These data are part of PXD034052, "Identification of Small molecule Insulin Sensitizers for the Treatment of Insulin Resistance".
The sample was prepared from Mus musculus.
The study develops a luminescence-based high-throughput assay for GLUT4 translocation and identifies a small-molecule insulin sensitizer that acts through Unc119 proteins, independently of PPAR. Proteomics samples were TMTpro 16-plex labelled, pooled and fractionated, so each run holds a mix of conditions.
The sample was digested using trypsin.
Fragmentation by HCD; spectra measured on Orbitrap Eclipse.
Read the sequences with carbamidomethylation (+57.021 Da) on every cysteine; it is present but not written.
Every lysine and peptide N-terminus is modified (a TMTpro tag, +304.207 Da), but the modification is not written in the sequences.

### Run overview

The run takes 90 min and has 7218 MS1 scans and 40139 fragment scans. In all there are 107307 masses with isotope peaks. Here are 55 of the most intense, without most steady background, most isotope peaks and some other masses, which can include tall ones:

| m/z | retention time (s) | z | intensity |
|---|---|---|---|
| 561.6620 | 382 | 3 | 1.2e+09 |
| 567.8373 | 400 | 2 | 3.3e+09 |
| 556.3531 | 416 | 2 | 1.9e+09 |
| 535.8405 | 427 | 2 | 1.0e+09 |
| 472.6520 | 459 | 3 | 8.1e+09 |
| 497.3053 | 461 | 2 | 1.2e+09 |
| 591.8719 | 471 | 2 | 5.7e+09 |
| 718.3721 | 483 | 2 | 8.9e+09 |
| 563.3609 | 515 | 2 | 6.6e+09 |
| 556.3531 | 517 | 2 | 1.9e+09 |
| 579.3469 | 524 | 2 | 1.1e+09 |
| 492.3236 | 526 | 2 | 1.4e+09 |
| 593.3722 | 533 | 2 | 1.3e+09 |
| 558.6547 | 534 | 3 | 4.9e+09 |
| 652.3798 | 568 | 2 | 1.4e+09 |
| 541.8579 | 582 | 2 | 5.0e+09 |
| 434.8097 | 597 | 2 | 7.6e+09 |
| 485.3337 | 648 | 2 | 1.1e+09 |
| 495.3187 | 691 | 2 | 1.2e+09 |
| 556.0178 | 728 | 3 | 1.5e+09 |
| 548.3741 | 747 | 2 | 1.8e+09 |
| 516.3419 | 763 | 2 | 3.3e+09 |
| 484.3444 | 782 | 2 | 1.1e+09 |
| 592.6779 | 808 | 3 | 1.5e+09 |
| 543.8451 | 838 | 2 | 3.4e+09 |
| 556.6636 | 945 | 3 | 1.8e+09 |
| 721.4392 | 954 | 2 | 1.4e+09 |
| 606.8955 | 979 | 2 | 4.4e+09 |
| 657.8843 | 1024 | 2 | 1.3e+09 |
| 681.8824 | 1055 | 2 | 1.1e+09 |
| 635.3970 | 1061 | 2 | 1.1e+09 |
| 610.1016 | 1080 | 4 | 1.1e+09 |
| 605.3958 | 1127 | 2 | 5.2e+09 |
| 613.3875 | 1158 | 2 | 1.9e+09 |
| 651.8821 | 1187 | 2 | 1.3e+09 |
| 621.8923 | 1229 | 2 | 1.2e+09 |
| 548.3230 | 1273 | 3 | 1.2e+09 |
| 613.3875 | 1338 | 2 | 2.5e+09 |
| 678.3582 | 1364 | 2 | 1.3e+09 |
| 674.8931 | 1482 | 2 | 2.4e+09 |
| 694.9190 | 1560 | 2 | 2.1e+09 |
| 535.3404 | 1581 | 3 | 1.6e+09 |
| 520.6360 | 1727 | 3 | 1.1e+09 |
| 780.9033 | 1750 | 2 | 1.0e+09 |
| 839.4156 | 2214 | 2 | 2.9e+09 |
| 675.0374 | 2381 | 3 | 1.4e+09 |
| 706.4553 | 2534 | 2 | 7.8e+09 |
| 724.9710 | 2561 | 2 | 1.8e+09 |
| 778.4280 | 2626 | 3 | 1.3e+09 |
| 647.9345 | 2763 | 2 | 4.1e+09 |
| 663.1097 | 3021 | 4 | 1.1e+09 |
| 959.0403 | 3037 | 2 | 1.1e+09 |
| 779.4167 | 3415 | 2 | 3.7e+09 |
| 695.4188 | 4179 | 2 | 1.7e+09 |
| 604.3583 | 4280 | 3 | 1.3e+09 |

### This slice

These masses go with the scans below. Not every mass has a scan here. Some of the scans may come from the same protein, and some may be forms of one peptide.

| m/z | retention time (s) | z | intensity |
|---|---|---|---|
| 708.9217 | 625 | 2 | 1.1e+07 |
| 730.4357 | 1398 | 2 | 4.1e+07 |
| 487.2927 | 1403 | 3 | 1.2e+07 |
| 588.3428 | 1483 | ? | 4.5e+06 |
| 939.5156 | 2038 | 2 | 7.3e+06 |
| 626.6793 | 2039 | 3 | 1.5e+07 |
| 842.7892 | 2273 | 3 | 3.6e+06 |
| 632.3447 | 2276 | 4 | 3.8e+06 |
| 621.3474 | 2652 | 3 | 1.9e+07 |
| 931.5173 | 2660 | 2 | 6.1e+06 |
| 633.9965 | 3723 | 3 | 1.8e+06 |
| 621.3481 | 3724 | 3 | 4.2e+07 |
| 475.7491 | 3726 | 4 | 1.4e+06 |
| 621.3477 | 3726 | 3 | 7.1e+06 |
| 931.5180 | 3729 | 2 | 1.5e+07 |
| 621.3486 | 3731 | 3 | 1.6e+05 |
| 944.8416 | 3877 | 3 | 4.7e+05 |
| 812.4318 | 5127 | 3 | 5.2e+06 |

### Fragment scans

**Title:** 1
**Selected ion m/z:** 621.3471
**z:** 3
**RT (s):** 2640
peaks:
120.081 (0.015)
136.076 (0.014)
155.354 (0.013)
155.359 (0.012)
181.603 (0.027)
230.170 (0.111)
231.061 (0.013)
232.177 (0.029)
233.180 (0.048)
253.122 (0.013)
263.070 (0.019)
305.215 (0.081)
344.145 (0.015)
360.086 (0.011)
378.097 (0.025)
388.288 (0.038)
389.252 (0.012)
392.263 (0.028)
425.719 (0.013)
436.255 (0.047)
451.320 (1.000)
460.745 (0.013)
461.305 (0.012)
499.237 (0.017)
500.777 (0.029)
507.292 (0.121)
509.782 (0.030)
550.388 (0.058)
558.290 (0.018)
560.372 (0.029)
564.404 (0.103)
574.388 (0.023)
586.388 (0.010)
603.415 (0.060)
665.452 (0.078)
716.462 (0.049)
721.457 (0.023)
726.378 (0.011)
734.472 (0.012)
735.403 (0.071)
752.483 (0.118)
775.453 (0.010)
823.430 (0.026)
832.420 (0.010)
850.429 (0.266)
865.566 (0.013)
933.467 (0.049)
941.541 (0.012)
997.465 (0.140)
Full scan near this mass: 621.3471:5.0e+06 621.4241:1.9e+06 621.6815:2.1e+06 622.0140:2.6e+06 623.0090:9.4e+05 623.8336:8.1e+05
Putative peptide: MALDDM(ox)ISTLK 0.99
Annotation: DD internal at 231.061, DM(ox) internal at 263.070, tag ion at 305.215, LDD internal at 344.145, DDM(ox) internal at 378.097, b1 at 436.255, y1 at 451.320, b2 at 507.292, y2 at 564.404, y3 at 665.452, y4-H2O at 734.472, b4 at 735.403, y4 at 752.483, b5-H2O at 832.420, b5 at 850.429, y5 at 865.566, b6-CH4SO at 933.467, b6 at 997.465

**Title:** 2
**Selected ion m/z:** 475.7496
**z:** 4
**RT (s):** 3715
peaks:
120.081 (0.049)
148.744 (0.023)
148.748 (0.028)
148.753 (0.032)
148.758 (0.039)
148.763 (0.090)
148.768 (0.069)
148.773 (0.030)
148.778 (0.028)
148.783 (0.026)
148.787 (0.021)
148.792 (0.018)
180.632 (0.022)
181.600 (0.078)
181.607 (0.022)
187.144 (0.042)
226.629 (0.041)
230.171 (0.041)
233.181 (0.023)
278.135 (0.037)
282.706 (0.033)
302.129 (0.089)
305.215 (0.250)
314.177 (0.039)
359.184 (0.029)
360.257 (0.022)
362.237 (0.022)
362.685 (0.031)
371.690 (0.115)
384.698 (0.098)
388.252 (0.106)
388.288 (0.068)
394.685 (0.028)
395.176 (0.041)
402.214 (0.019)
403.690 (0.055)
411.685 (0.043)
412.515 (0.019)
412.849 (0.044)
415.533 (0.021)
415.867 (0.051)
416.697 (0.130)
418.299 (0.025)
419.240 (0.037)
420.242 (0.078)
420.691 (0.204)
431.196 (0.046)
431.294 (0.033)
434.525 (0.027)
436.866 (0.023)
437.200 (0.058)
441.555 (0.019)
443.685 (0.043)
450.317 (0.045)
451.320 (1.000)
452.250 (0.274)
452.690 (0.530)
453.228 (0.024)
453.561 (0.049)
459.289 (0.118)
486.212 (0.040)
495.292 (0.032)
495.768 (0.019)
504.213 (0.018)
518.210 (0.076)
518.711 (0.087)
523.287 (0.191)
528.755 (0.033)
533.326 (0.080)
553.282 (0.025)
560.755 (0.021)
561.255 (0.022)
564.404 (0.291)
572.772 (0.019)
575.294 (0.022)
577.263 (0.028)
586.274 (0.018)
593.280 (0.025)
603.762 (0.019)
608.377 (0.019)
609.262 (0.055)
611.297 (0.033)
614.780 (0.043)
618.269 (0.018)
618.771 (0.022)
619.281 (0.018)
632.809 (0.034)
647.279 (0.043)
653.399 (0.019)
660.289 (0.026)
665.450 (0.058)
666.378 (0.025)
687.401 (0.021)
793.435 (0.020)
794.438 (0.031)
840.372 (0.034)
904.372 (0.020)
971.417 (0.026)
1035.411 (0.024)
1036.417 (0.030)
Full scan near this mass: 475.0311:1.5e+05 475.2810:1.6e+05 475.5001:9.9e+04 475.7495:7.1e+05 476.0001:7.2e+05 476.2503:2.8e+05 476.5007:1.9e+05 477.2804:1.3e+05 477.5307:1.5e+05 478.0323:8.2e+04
Compared with scan 1, the neutral mass is about 37.95 Da heavier. Recurring here: that scan's y1, y2 and y3. Moved by the same mass: scan 1's b6 to 1035.411.
Putative peptide: M(ox)ALDDMISTLK, carrying a calcium ion in place of two protons (+37.947 Da) at an undetermined site 0.90
Annotation: y2++ at 282.706, tag ion at 305.215, y1 at 451.320, b1 at 452.250, b2-CH4SO at 459.289, a2 at 495.292, b2 at 523.287, y2 at 564.404, a3 at 608.377, y8++ at 632.809, y3 at 665.450, b5-CH4SO at 840.372, b5 at 904.372, b6-CH4SO at 971.417, b6 at 1035.411, b6 iso1 at 1036.417

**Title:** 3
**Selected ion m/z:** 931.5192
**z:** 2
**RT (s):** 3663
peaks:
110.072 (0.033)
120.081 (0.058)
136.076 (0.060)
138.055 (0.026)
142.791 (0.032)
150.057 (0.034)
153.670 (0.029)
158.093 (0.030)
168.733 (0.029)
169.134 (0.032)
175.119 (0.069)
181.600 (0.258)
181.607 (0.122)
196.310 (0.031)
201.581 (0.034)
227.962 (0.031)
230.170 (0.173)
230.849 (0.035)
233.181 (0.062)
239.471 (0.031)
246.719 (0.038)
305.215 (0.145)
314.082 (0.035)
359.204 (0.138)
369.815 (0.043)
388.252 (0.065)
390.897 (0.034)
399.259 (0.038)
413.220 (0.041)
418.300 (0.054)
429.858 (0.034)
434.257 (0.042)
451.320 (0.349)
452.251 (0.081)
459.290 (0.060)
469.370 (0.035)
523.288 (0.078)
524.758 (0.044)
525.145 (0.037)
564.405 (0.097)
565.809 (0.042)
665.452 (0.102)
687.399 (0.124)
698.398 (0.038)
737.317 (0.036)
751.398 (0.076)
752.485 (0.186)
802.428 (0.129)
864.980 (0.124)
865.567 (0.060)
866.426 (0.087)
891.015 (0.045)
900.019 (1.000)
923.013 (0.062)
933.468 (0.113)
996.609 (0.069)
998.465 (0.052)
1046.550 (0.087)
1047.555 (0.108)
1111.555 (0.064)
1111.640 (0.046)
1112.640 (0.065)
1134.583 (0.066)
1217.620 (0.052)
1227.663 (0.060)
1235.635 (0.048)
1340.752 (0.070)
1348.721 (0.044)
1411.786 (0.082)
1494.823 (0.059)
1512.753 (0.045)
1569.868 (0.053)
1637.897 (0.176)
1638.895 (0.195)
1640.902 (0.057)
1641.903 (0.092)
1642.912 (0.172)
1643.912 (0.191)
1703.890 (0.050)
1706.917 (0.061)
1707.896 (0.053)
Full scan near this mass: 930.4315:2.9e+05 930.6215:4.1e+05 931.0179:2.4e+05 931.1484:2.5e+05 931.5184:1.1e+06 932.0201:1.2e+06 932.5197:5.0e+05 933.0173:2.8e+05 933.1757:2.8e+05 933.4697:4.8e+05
Same neutral mass as scan 1, at another charge, but 17 min later. A modification may sit on another residue here, which would move the fragments between the two sites. Shared peaks include that scan's y1, y2, y3, y4 and y5.
Putative peptide: M(ox)ALDDMISTLK 0.99
Annotation: tag ion at 305.215, y1 at 451.320, b1 at 452.251, b2-CH4SO at 459.290, b2 at 523.288, y2 at 564.405, y3 at 665.452, b4-CH4SO at 687.399, b4 at 751.398, y4 at 752.485, b5-CH4SO at 802.428, y5 at 865.567, b5 at 866.426, precursor-NH3++ at 923.013, b6-CH4SO at 933.468, y6 at 996.609, b7-CH4SO at 1046.550, b7-CH4SO iso1 at 1047.555, y7 at 1111.640

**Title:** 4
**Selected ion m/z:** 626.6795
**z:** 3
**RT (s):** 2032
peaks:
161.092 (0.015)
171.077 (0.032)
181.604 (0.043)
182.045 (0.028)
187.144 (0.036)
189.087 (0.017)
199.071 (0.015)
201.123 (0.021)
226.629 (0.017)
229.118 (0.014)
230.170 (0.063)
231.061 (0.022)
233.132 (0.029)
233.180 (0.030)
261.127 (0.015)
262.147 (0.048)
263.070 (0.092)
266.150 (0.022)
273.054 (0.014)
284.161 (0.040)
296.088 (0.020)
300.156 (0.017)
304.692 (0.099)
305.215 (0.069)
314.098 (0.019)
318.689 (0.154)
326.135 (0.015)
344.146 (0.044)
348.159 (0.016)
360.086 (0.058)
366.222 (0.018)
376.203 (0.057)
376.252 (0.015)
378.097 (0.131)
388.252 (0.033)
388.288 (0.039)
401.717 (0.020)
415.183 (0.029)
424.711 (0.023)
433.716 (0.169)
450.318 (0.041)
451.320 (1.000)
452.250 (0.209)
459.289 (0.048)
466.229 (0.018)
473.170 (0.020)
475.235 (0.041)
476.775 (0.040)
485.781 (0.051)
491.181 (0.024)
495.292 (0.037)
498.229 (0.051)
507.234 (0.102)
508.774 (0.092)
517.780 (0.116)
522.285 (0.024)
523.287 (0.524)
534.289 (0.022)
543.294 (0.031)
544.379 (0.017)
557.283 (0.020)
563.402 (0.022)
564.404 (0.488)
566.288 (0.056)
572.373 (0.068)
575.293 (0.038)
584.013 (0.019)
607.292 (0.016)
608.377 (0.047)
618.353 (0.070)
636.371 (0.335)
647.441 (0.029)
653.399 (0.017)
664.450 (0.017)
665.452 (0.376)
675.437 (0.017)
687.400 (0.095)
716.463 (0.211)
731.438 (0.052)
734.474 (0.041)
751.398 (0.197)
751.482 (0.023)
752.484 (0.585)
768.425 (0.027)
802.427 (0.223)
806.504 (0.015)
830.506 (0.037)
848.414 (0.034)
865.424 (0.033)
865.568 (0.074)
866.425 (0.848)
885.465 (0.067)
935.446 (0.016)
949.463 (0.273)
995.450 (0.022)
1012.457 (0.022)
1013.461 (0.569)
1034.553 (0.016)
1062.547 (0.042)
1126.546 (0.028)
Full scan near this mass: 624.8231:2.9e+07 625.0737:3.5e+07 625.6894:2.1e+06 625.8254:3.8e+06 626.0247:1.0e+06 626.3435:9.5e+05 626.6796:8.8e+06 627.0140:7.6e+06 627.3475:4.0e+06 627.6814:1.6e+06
Against scan 3, the neutral mass is about 15.99 Da heavier. Shared peaks include scan 3's b2, b4, b5, y1, y2, y3, y4 and y5.
Putative peptide: M(ox)ALDDM(ox)ISTLK 0.99
Annotation: ST-CO internal at 161.092, ST-H2O internal at 171.077, ST internal at 189.087, IS internal at 201.123, LD internal at 229.118, DD internal at 231.061, M(ox)I-CO internal at 233.132, M(ox)I internal at 261.127, DM(ox) internal at 263.070, ALD internal at 300.156, tag ion at 305.215, LDD internal at 344.146, M(ox)IS internal at 348.159, DDM(ox) internal at 378.097, ALDD internal at 415.183, y1 at 451.320, b1 at 452.250, b2-CH4SO at 459.289, LDDM(ox) internal at 491.181, a2 at 495.292, b2 at 523.287, y2 at 564.404, b3-CH4SO at 572.373, a3 at 608.377, b3 at 636.371, y3-H2O at 647.441, y3 at 665.452, b4-CH4SO at 687.400, y4-H2O at 734.474, b4 at 751.398, y4 at 752.484, b5-CH4SO at 802.427, b5-H2O at 848.414, y5 at 865.568, b5 at 866.425, b6-CH4SO at 949.463, b6-H2O at 995.450, b6 at 1013.461, b7-CH4SO at 1062.547, b7 at 1126.546

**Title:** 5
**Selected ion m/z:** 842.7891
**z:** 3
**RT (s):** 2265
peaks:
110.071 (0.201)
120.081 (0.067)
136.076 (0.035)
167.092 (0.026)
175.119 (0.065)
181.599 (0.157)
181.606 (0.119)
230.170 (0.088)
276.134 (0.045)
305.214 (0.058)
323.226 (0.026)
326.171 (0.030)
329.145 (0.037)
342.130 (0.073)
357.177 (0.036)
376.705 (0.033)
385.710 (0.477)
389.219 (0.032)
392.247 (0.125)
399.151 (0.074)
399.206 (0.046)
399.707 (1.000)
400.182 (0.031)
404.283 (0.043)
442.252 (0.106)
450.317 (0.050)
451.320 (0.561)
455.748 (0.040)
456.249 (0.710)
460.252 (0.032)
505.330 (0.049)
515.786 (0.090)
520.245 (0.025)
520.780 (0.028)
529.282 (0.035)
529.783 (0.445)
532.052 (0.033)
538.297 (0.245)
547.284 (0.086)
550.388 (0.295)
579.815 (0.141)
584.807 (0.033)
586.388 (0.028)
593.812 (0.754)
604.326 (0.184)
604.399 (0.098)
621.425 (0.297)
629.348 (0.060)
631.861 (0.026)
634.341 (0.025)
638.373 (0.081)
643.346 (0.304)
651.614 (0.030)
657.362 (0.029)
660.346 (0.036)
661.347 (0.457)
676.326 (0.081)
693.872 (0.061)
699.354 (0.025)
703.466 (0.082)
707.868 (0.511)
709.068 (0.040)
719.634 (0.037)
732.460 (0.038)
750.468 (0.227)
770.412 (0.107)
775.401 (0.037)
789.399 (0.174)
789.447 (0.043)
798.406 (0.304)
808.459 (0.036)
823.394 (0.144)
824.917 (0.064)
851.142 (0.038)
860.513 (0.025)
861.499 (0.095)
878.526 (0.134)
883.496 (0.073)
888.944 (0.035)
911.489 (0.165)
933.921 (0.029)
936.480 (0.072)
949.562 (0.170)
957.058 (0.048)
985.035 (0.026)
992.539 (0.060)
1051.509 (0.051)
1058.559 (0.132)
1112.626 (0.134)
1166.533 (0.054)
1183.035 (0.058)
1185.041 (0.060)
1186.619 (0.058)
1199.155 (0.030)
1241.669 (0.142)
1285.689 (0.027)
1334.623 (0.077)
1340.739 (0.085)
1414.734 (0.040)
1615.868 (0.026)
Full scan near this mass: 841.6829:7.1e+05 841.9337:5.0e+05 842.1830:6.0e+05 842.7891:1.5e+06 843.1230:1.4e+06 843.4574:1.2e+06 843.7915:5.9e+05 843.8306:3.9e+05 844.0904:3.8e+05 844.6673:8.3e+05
Putative peptide: SPDGHLFQVEYAQEAVK 0.99
Annotation: imm(H) at 110.071, imm(F) at 120.081, imm(Y) at 136.076, FQ internal at 276.134, tag ion at 305.214, AQE internal at 329.145, QVE internal at 357.177, LFQ internal at 389.219, b1 at 392.247, b5++ at 399.707, AQEA internal at 400.182, y1 at 451.320, b6++ at 456.249, b7-H2O++ at 520.780, b7++ at 529.783, y2 at 550.388, b8-H2O++ at 584.807, b8++ at 593.812, b3 at 604.326, y3-NH3 at 604.399, y3 at 621.425, b9-H2O++ at 634.341, b9++ at 643.346, b4 at 661.347, b10-NH3++ at 699.354, b10++ at 707.868, y4-H2O at 732.460, y4 at 750.468, a5 at 770.412, b11++ at 789.399, b5 at 798.406, b12++ at 824.917, y5-H2O at 860.513, y5-NH3 at 861.499, y5 at 878.526, a6 at 883.496, b13++ at 888.944, b6 at 911.489, y6 at 949.562, b7 at 1058.559, y7 at 1112.626, b8 at 1186.619, y8 at 1241.669, b9 at 1285.689, y9 at 1340.739, b10 at 1414.734, y11 at 1615.868

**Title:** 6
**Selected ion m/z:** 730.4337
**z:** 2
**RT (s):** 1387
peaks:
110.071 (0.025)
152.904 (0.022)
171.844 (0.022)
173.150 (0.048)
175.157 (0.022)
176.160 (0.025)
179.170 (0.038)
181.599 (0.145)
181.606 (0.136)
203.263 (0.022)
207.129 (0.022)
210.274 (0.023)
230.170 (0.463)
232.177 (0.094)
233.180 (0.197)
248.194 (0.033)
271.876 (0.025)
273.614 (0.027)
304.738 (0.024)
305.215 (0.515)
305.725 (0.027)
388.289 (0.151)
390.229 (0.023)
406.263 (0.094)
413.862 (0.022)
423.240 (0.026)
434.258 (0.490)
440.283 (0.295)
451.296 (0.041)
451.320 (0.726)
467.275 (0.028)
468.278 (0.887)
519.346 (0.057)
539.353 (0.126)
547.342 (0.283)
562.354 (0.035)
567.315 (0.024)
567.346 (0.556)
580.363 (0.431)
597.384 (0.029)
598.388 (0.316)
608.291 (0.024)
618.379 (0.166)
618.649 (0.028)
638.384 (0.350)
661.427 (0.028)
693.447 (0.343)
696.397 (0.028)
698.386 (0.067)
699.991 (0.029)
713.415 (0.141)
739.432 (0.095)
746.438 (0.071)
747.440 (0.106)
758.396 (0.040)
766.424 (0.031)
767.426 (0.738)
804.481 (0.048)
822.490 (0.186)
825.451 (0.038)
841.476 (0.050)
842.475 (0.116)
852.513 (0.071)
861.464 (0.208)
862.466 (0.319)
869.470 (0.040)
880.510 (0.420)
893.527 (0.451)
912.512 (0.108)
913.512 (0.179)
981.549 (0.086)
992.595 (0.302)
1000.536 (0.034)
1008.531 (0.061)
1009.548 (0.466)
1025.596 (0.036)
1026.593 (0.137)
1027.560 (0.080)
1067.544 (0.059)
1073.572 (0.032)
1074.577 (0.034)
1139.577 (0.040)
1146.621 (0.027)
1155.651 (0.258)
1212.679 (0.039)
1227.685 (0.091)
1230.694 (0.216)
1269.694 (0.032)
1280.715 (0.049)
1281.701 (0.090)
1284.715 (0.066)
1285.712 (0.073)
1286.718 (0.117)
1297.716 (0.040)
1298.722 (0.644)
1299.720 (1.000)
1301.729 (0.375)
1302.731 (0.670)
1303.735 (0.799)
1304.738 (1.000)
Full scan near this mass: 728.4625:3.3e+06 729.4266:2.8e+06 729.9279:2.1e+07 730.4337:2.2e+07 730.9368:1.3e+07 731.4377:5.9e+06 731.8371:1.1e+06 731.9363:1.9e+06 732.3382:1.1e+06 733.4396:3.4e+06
Putative peptide: YVAEIEK 0.98
Annotation: tag ion at 305.215, a1 at 440.283, y1 at 451.320, b1 at 468.278, a2 at 539.353, y2-H2O at 562.354, b2 at 567.346, y2 at 580.363, b3 at 638.384, y3 at 693.447, a4 at 739.432, b4 at 767.426, y4-H2O at 804.481, y4 at 822.490, a5 at 852.513, b5 at 880.510, y5 at 893.527, y6 at 992.595, b6 at 1009.548

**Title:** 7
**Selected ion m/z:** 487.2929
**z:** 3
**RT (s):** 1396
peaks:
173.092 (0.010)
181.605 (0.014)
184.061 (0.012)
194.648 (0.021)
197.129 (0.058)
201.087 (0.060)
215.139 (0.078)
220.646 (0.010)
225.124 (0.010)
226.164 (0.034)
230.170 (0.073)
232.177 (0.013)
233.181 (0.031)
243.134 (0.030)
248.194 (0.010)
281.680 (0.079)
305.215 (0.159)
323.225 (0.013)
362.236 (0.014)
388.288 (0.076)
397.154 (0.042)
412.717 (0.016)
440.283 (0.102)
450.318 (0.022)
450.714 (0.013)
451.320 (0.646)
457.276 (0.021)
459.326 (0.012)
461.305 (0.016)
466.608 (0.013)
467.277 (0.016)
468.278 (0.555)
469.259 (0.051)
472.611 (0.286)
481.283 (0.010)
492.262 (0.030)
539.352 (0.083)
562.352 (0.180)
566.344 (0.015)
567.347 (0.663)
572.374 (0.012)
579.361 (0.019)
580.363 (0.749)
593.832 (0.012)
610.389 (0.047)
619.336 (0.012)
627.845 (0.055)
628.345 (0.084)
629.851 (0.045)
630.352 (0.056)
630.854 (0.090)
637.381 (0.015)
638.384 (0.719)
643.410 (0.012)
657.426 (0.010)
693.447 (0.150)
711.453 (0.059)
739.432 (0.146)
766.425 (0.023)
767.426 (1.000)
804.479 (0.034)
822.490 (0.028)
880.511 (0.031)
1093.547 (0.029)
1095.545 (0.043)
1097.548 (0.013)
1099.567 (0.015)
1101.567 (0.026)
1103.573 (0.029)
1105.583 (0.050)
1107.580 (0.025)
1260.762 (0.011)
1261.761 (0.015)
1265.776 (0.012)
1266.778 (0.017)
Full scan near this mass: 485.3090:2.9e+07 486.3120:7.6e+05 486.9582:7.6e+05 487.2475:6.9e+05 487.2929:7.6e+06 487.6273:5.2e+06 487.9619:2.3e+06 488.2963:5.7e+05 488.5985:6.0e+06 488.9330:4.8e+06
Same neutral mass as scan 6, in a different charge state and at about the same time. Shared peaks include scan 6's b2, b3, b4, b5, y1, y2, y3 and y4.
Putative peptide: YVAEIEK 0.99
Annotation: AE-CO internal at 173.092, AE internal at 201.087, EI-CO internal at 215.139, EI-H2O internal at 225.124, y1++ at 226.164, EI internal at 243.134, y2-H2O++ at 281.680, tag ion at 305.215, a1 at 440.283, y1 at 451.320, b1 at 468.278, a2 at 539.352, y2-H2O at 562.352, b2 at 567.347, y2 at 580.363, a3 at 610.389, b3 at 638.384, y3 at 693.447, a4 at 739.432, b4 at 767.426, y4-H2O at 804.479, y4 at 822.490, b5 at 880.511

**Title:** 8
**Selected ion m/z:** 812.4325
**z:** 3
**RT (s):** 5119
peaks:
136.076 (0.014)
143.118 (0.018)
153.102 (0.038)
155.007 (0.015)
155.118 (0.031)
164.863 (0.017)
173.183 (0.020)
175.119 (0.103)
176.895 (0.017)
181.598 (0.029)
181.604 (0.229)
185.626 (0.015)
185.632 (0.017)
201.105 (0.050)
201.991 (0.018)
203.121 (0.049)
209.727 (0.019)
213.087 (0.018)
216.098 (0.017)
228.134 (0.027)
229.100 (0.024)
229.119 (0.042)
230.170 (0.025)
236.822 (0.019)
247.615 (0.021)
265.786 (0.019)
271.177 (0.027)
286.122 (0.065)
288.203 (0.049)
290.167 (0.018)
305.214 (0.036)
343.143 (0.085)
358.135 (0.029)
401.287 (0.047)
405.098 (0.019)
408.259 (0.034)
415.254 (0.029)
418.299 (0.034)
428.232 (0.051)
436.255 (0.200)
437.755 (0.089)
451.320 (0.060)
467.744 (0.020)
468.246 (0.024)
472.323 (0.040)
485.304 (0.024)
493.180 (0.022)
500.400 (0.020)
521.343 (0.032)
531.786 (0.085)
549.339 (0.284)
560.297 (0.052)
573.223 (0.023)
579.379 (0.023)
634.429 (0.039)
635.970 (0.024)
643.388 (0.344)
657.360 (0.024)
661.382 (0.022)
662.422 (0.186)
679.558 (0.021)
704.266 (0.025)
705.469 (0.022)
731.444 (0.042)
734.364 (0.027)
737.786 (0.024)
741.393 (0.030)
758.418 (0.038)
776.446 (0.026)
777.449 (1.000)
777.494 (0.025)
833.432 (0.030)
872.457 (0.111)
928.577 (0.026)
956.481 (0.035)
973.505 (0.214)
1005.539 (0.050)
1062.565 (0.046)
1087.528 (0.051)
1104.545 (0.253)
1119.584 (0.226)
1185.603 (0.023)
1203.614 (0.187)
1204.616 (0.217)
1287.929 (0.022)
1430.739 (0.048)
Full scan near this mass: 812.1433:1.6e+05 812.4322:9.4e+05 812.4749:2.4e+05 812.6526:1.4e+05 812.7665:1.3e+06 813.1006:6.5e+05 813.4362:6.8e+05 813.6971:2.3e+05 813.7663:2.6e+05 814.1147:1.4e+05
Putative peptide: MLLDPMGGIVMTNDGNAILR 0.99
Annotation: y1 at 175.119, PM-CO internal at 201.105, DP internal at 213.087, TN internal at 216.098, GGI internal at 228.134, PM internal at 229.100, LD internal at 229.119, y2-NH3 at 271.177, PMG internal at 286.122, y2 at 288.203, tag ion at 305.214, PMGG internal at 343.143, DGNA internal at 358.135, y3 at 401.287, a1 at 408.259, b1 at 436.255, y4 at 472.323, a2 at 521.343, b2 at 549.339, a3 at 634.429, y6 at 643.388, b3 at 662.422, y7-NH3 at 741.393, y7 at 758.418, b4 at 777.449, y8 at 872.457, y9-NH3 at 956.481, y9 at 973.505, b6 at 1005.539, b7 at 1062.565, y10-NH3 at 1087.528, y10 at 1104.545, b8 at 1119.584, y11-H2O at 1185.603, y11 at 1203.614, y11 iso1 at 1204.616, y14 at 1430.739

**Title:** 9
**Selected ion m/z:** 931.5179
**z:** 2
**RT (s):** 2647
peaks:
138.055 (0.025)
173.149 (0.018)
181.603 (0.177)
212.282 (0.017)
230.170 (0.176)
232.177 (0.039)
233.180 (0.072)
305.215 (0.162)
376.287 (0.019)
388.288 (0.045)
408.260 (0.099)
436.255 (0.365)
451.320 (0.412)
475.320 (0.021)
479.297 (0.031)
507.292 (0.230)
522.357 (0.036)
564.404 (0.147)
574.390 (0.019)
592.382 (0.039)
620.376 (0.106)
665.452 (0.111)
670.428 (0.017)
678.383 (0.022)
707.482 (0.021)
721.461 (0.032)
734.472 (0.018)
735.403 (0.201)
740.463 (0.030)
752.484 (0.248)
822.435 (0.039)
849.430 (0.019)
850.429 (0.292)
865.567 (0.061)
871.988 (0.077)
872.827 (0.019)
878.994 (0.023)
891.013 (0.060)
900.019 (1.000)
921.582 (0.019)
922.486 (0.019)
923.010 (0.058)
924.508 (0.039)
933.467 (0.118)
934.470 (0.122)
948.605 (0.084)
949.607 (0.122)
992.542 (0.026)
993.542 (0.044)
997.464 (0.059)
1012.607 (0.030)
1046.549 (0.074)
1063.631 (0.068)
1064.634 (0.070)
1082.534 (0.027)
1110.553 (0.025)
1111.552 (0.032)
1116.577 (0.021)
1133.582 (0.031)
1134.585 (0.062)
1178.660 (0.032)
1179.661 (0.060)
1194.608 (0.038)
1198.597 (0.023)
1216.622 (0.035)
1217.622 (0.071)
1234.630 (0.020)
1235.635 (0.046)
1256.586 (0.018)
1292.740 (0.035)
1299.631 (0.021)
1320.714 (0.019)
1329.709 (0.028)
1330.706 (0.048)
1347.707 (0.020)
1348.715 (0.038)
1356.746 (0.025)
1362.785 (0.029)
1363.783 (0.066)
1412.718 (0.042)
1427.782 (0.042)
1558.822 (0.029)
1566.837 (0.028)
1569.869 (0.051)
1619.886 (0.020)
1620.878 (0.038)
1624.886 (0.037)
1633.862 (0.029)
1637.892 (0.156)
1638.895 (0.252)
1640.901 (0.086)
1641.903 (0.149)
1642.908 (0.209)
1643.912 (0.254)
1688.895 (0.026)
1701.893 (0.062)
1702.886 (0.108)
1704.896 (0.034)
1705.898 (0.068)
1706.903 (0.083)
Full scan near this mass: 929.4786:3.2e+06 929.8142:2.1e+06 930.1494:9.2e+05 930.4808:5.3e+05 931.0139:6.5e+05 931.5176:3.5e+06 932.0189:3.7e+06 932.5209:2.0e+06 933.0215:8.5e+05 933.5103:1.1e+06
Same neutral mass as scan 1, in a different charge state and at about the same time. Shared peaks include that scan's b4, b5, b6, y1, y2, y3, y4 and y5.
Putative peptide: MALDDM(ox)ISTLK 0.99
Annotation: tag ion at 305.215, a1 at 408.260, b1 at 436.255, y1 at 451.320, a2 at 479.297, b2 at 507.292, y2 at 564.404, a3 at 592.382, b3 at 620.376, y3 at 665.452, y4-H2O at 734.472, b4 at 735.403, y4 at 752.484, a5 at 822.435, b5 at 850.429, y5 at 865.567, precursor-NH3++ at 923.010, b6-CH4SO at 933.467, b6-CH4SO iso1 at 934.470, y6-CH4SO at 948.605, b6 at 997.464, y6 at 1012.607, b7-CH4SO at 1046.549, y7-CH4SO at 1063.631, y7-CH4SO iso1 at 1064.634, b7 at 1110.553, b7 iso1 at 1111.552, b8-CH4SO at 1133.582, y8-CH4SO at 1178.660, b9-CH4SO at 1234.630, b10-CH4SO at 1347.707, y10-CH4SO at 1362.785

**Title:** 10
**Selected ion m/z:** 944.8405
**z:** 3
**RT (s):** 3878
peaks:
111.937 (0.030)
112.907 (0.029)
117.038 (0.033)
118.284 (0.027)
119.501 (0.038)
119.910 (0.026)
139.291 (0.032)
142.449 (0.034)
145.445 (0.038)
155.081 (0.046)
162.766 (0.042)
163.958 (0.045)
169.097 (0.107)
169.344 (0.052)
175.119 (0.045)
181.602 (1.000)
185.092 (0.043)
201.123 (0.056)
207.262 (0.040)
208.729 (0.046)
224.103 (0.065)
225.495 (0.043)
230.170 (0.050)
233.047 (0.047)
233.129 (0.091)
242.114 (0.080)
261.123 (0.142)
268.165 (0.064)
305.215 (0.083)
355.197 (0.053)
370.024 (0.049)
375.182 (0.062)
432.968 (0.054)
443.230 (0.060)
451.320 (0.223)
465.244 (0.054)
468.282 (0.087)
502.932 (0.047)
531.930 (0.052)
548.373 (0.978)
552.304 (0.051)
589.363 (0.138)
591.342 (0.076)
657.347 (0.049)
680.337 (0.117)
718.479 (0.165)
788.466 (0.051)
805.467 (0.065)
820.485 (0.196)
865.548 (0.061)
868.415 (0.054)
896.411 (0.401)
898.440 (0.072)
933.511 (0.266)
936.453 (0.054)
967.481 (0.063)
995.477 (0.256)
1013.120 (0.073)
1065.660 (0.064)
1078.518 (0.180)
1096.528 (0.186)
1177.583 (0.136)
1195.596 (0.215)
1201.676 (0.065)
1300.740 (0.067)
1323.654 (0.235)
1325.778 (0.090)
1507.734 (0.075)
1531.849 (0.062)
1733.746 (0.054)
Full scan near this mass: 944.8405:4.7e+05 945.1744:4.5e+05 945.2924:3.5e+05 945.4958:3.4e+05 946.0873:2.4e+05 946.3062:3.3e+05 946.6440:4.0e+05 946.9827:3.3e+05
Putative peptide: CTNSEVTVQPSPYLSFGLPK 0.99
Annotation: PS internal at 185.092, VT internal at 201.123, PY-CO internal at 233.129, PY internal at 261.123, GLP internal at 268.165, tag ion at 305.215, y1 at 451.320, b1 at 465.244, y6-NH3++ at 468.282, y2 at 548.373, b3 at 680.337, y4 at 718.479, y5 at 865.548, a5 at 868.415, b5 at 896.411, a6 at 967.481, b6 at 995.477, y7 at 1065.660, b7-H2O at 1078.518, b7 at 1096.528, b8-H2O at 1177.583, b8 at 1195.596, b9 at 1323.654, y9 at 1325.778, b11 at 1507.734

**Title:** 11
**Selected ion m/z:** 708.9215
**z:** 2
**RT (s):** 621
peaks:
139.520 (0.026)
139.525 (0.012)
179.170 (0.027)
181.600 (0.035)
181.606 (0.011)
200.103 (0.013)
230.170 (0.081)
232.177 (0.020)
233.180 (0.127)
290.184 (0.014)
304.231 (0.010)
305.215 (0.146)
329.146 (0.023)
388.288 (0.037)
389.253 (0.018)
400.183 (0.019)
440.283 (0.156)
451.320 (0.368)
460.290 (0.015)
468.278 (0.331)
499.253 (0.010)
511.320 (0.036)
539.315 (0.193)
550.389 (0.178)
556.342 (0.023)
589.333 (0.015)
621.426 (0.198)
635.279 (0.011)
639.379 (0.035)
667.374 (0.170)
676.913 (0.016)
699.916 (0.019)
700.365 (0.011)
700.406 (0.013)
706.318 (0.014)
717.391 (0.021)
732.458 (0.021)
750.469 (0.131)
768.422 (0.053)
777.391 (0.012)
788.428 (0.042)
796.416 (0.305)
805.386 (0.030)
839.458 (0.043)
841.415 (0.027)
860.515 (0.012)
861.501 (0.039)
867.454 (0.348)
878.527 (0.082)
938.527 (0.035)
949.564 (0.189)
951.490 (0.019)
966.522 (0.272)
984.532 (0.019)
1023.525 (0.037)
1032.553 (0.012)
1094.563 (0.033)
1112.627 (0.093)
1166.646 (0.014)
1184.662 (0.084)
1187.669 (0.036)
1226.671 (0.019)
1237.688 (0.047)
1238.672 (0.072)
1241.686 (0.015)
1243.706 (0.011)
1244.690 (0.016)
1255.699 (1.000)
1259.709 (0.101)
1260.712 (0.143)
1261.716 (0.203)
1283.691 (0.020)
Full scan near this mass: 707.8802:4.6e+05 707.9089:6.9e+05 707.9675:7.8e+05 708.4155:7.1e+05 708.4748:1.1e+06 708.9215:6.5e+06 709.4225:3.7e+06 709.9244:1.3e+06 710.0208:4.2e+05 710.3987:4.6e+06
Relative to scan 5, the neutral mass is about 1109.52 Da lighter. Shared peaks include that scan's y1, y2, y3, y4, y5 and y6.
Putative peptide: YAQEAVK 0.99
Annotation: AQ internal at 200.103, tag ion at 305.215, AQE internal at 329.146, AQEA internal at 400.183, a1 at 440.283, y1 at 451.320, b1 at 468.278, a2 at 511.320, b2 at 539.315, y2 at 550.389, y3 at 621.426, a3 at 639.379, b3 at 667.374, precursor-H2O++ at 699.916, precursor-NH3++ at 700.406, y4-H2O at 732.458, y4 at 750.469, a4 at 768.422, b4 at 796.416, a5 at 839.458, y5-H2O at 860.515, y5-NH3 at 861.501, b5 at 867.454, y5 at 878.527, a6 at 938.527, y6 at 949.564, b6 at 966.522

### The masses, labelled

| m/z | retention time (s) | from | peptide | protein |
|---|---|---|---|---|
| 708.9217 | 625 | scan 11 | YAQEAVK | Psma7 (or a close relative) |
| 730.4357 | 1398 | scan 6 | YVAEIEK | Psma7 |
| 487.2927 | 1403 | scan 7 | YVAEIEK | Psma7 |
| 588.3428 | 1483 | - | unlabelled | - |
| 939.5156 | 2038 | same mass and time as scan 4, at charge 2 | M(ox)ALDDM(ox)ISTLK | Cct3 |
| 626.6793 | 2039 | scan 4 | M(ox)ALDDM(ox)ISTLK | Cct3 |
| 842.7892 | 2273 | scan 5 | SPDGHLFQVEYAQEAVK | Psma7 (or a close relative) |
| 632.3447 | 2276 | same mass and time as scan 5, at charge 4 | SPDGHLFQVEYAQEAVK | Psma7 (or a close relative) |
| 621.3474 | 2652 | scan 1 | MALDDM(ox)ISTLK | Cct3 |
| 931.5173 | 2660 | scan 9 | MALDDM(ox)ISTLK | Cct3 |
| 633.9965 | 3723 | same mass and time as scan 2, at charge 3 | M(ox)ALDDMISTLK and a calcium ion in place of two protons (+37.947 Da), position not fixed by the fragments | Cct3 |
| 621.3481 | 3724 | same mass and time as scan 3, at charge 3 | M(ox)ALDDMISTLK | Cct3 |
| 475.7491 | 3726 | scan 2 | M(ox)ALDDMISTLK and a calcium ion in place of two protons (+37.947 Da), position not fixed by the fragments | Cct3 |
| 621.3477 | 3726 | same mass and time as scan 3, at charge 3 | M(ox)ALDDMISTLK | Cct3 |
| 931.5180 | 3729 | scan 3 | M(ox)ALDDMISTLK | Cct3 |
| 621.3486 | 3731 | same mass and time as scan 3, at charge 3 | M(ox)ALDDMISTLK | Cct3 |
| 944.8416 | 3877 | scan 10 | CTNSEVTVQPSPYLSFGLPK | Cdc123 |
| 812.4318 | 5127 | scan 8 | MLLDPMGGIVMTNDGNAILR | Cct3 |

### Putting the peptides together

- Scans 1, 2, 3, 4, 8 and 9: 2 peptides of T-complex protein 1 subunit gamma (Cct3, P80318). These scans cover residues 49-68 and 128-138 of its 545 residues.
- Scans 5, 6, 7 and 11: 3 peptides of Proteasome subunit alpha type-7 (Psma7, Q9Z2U0). These scans cover residues 11-27 and 228-234 of its 248 residues. 2 of the peptides could also come from a close relative.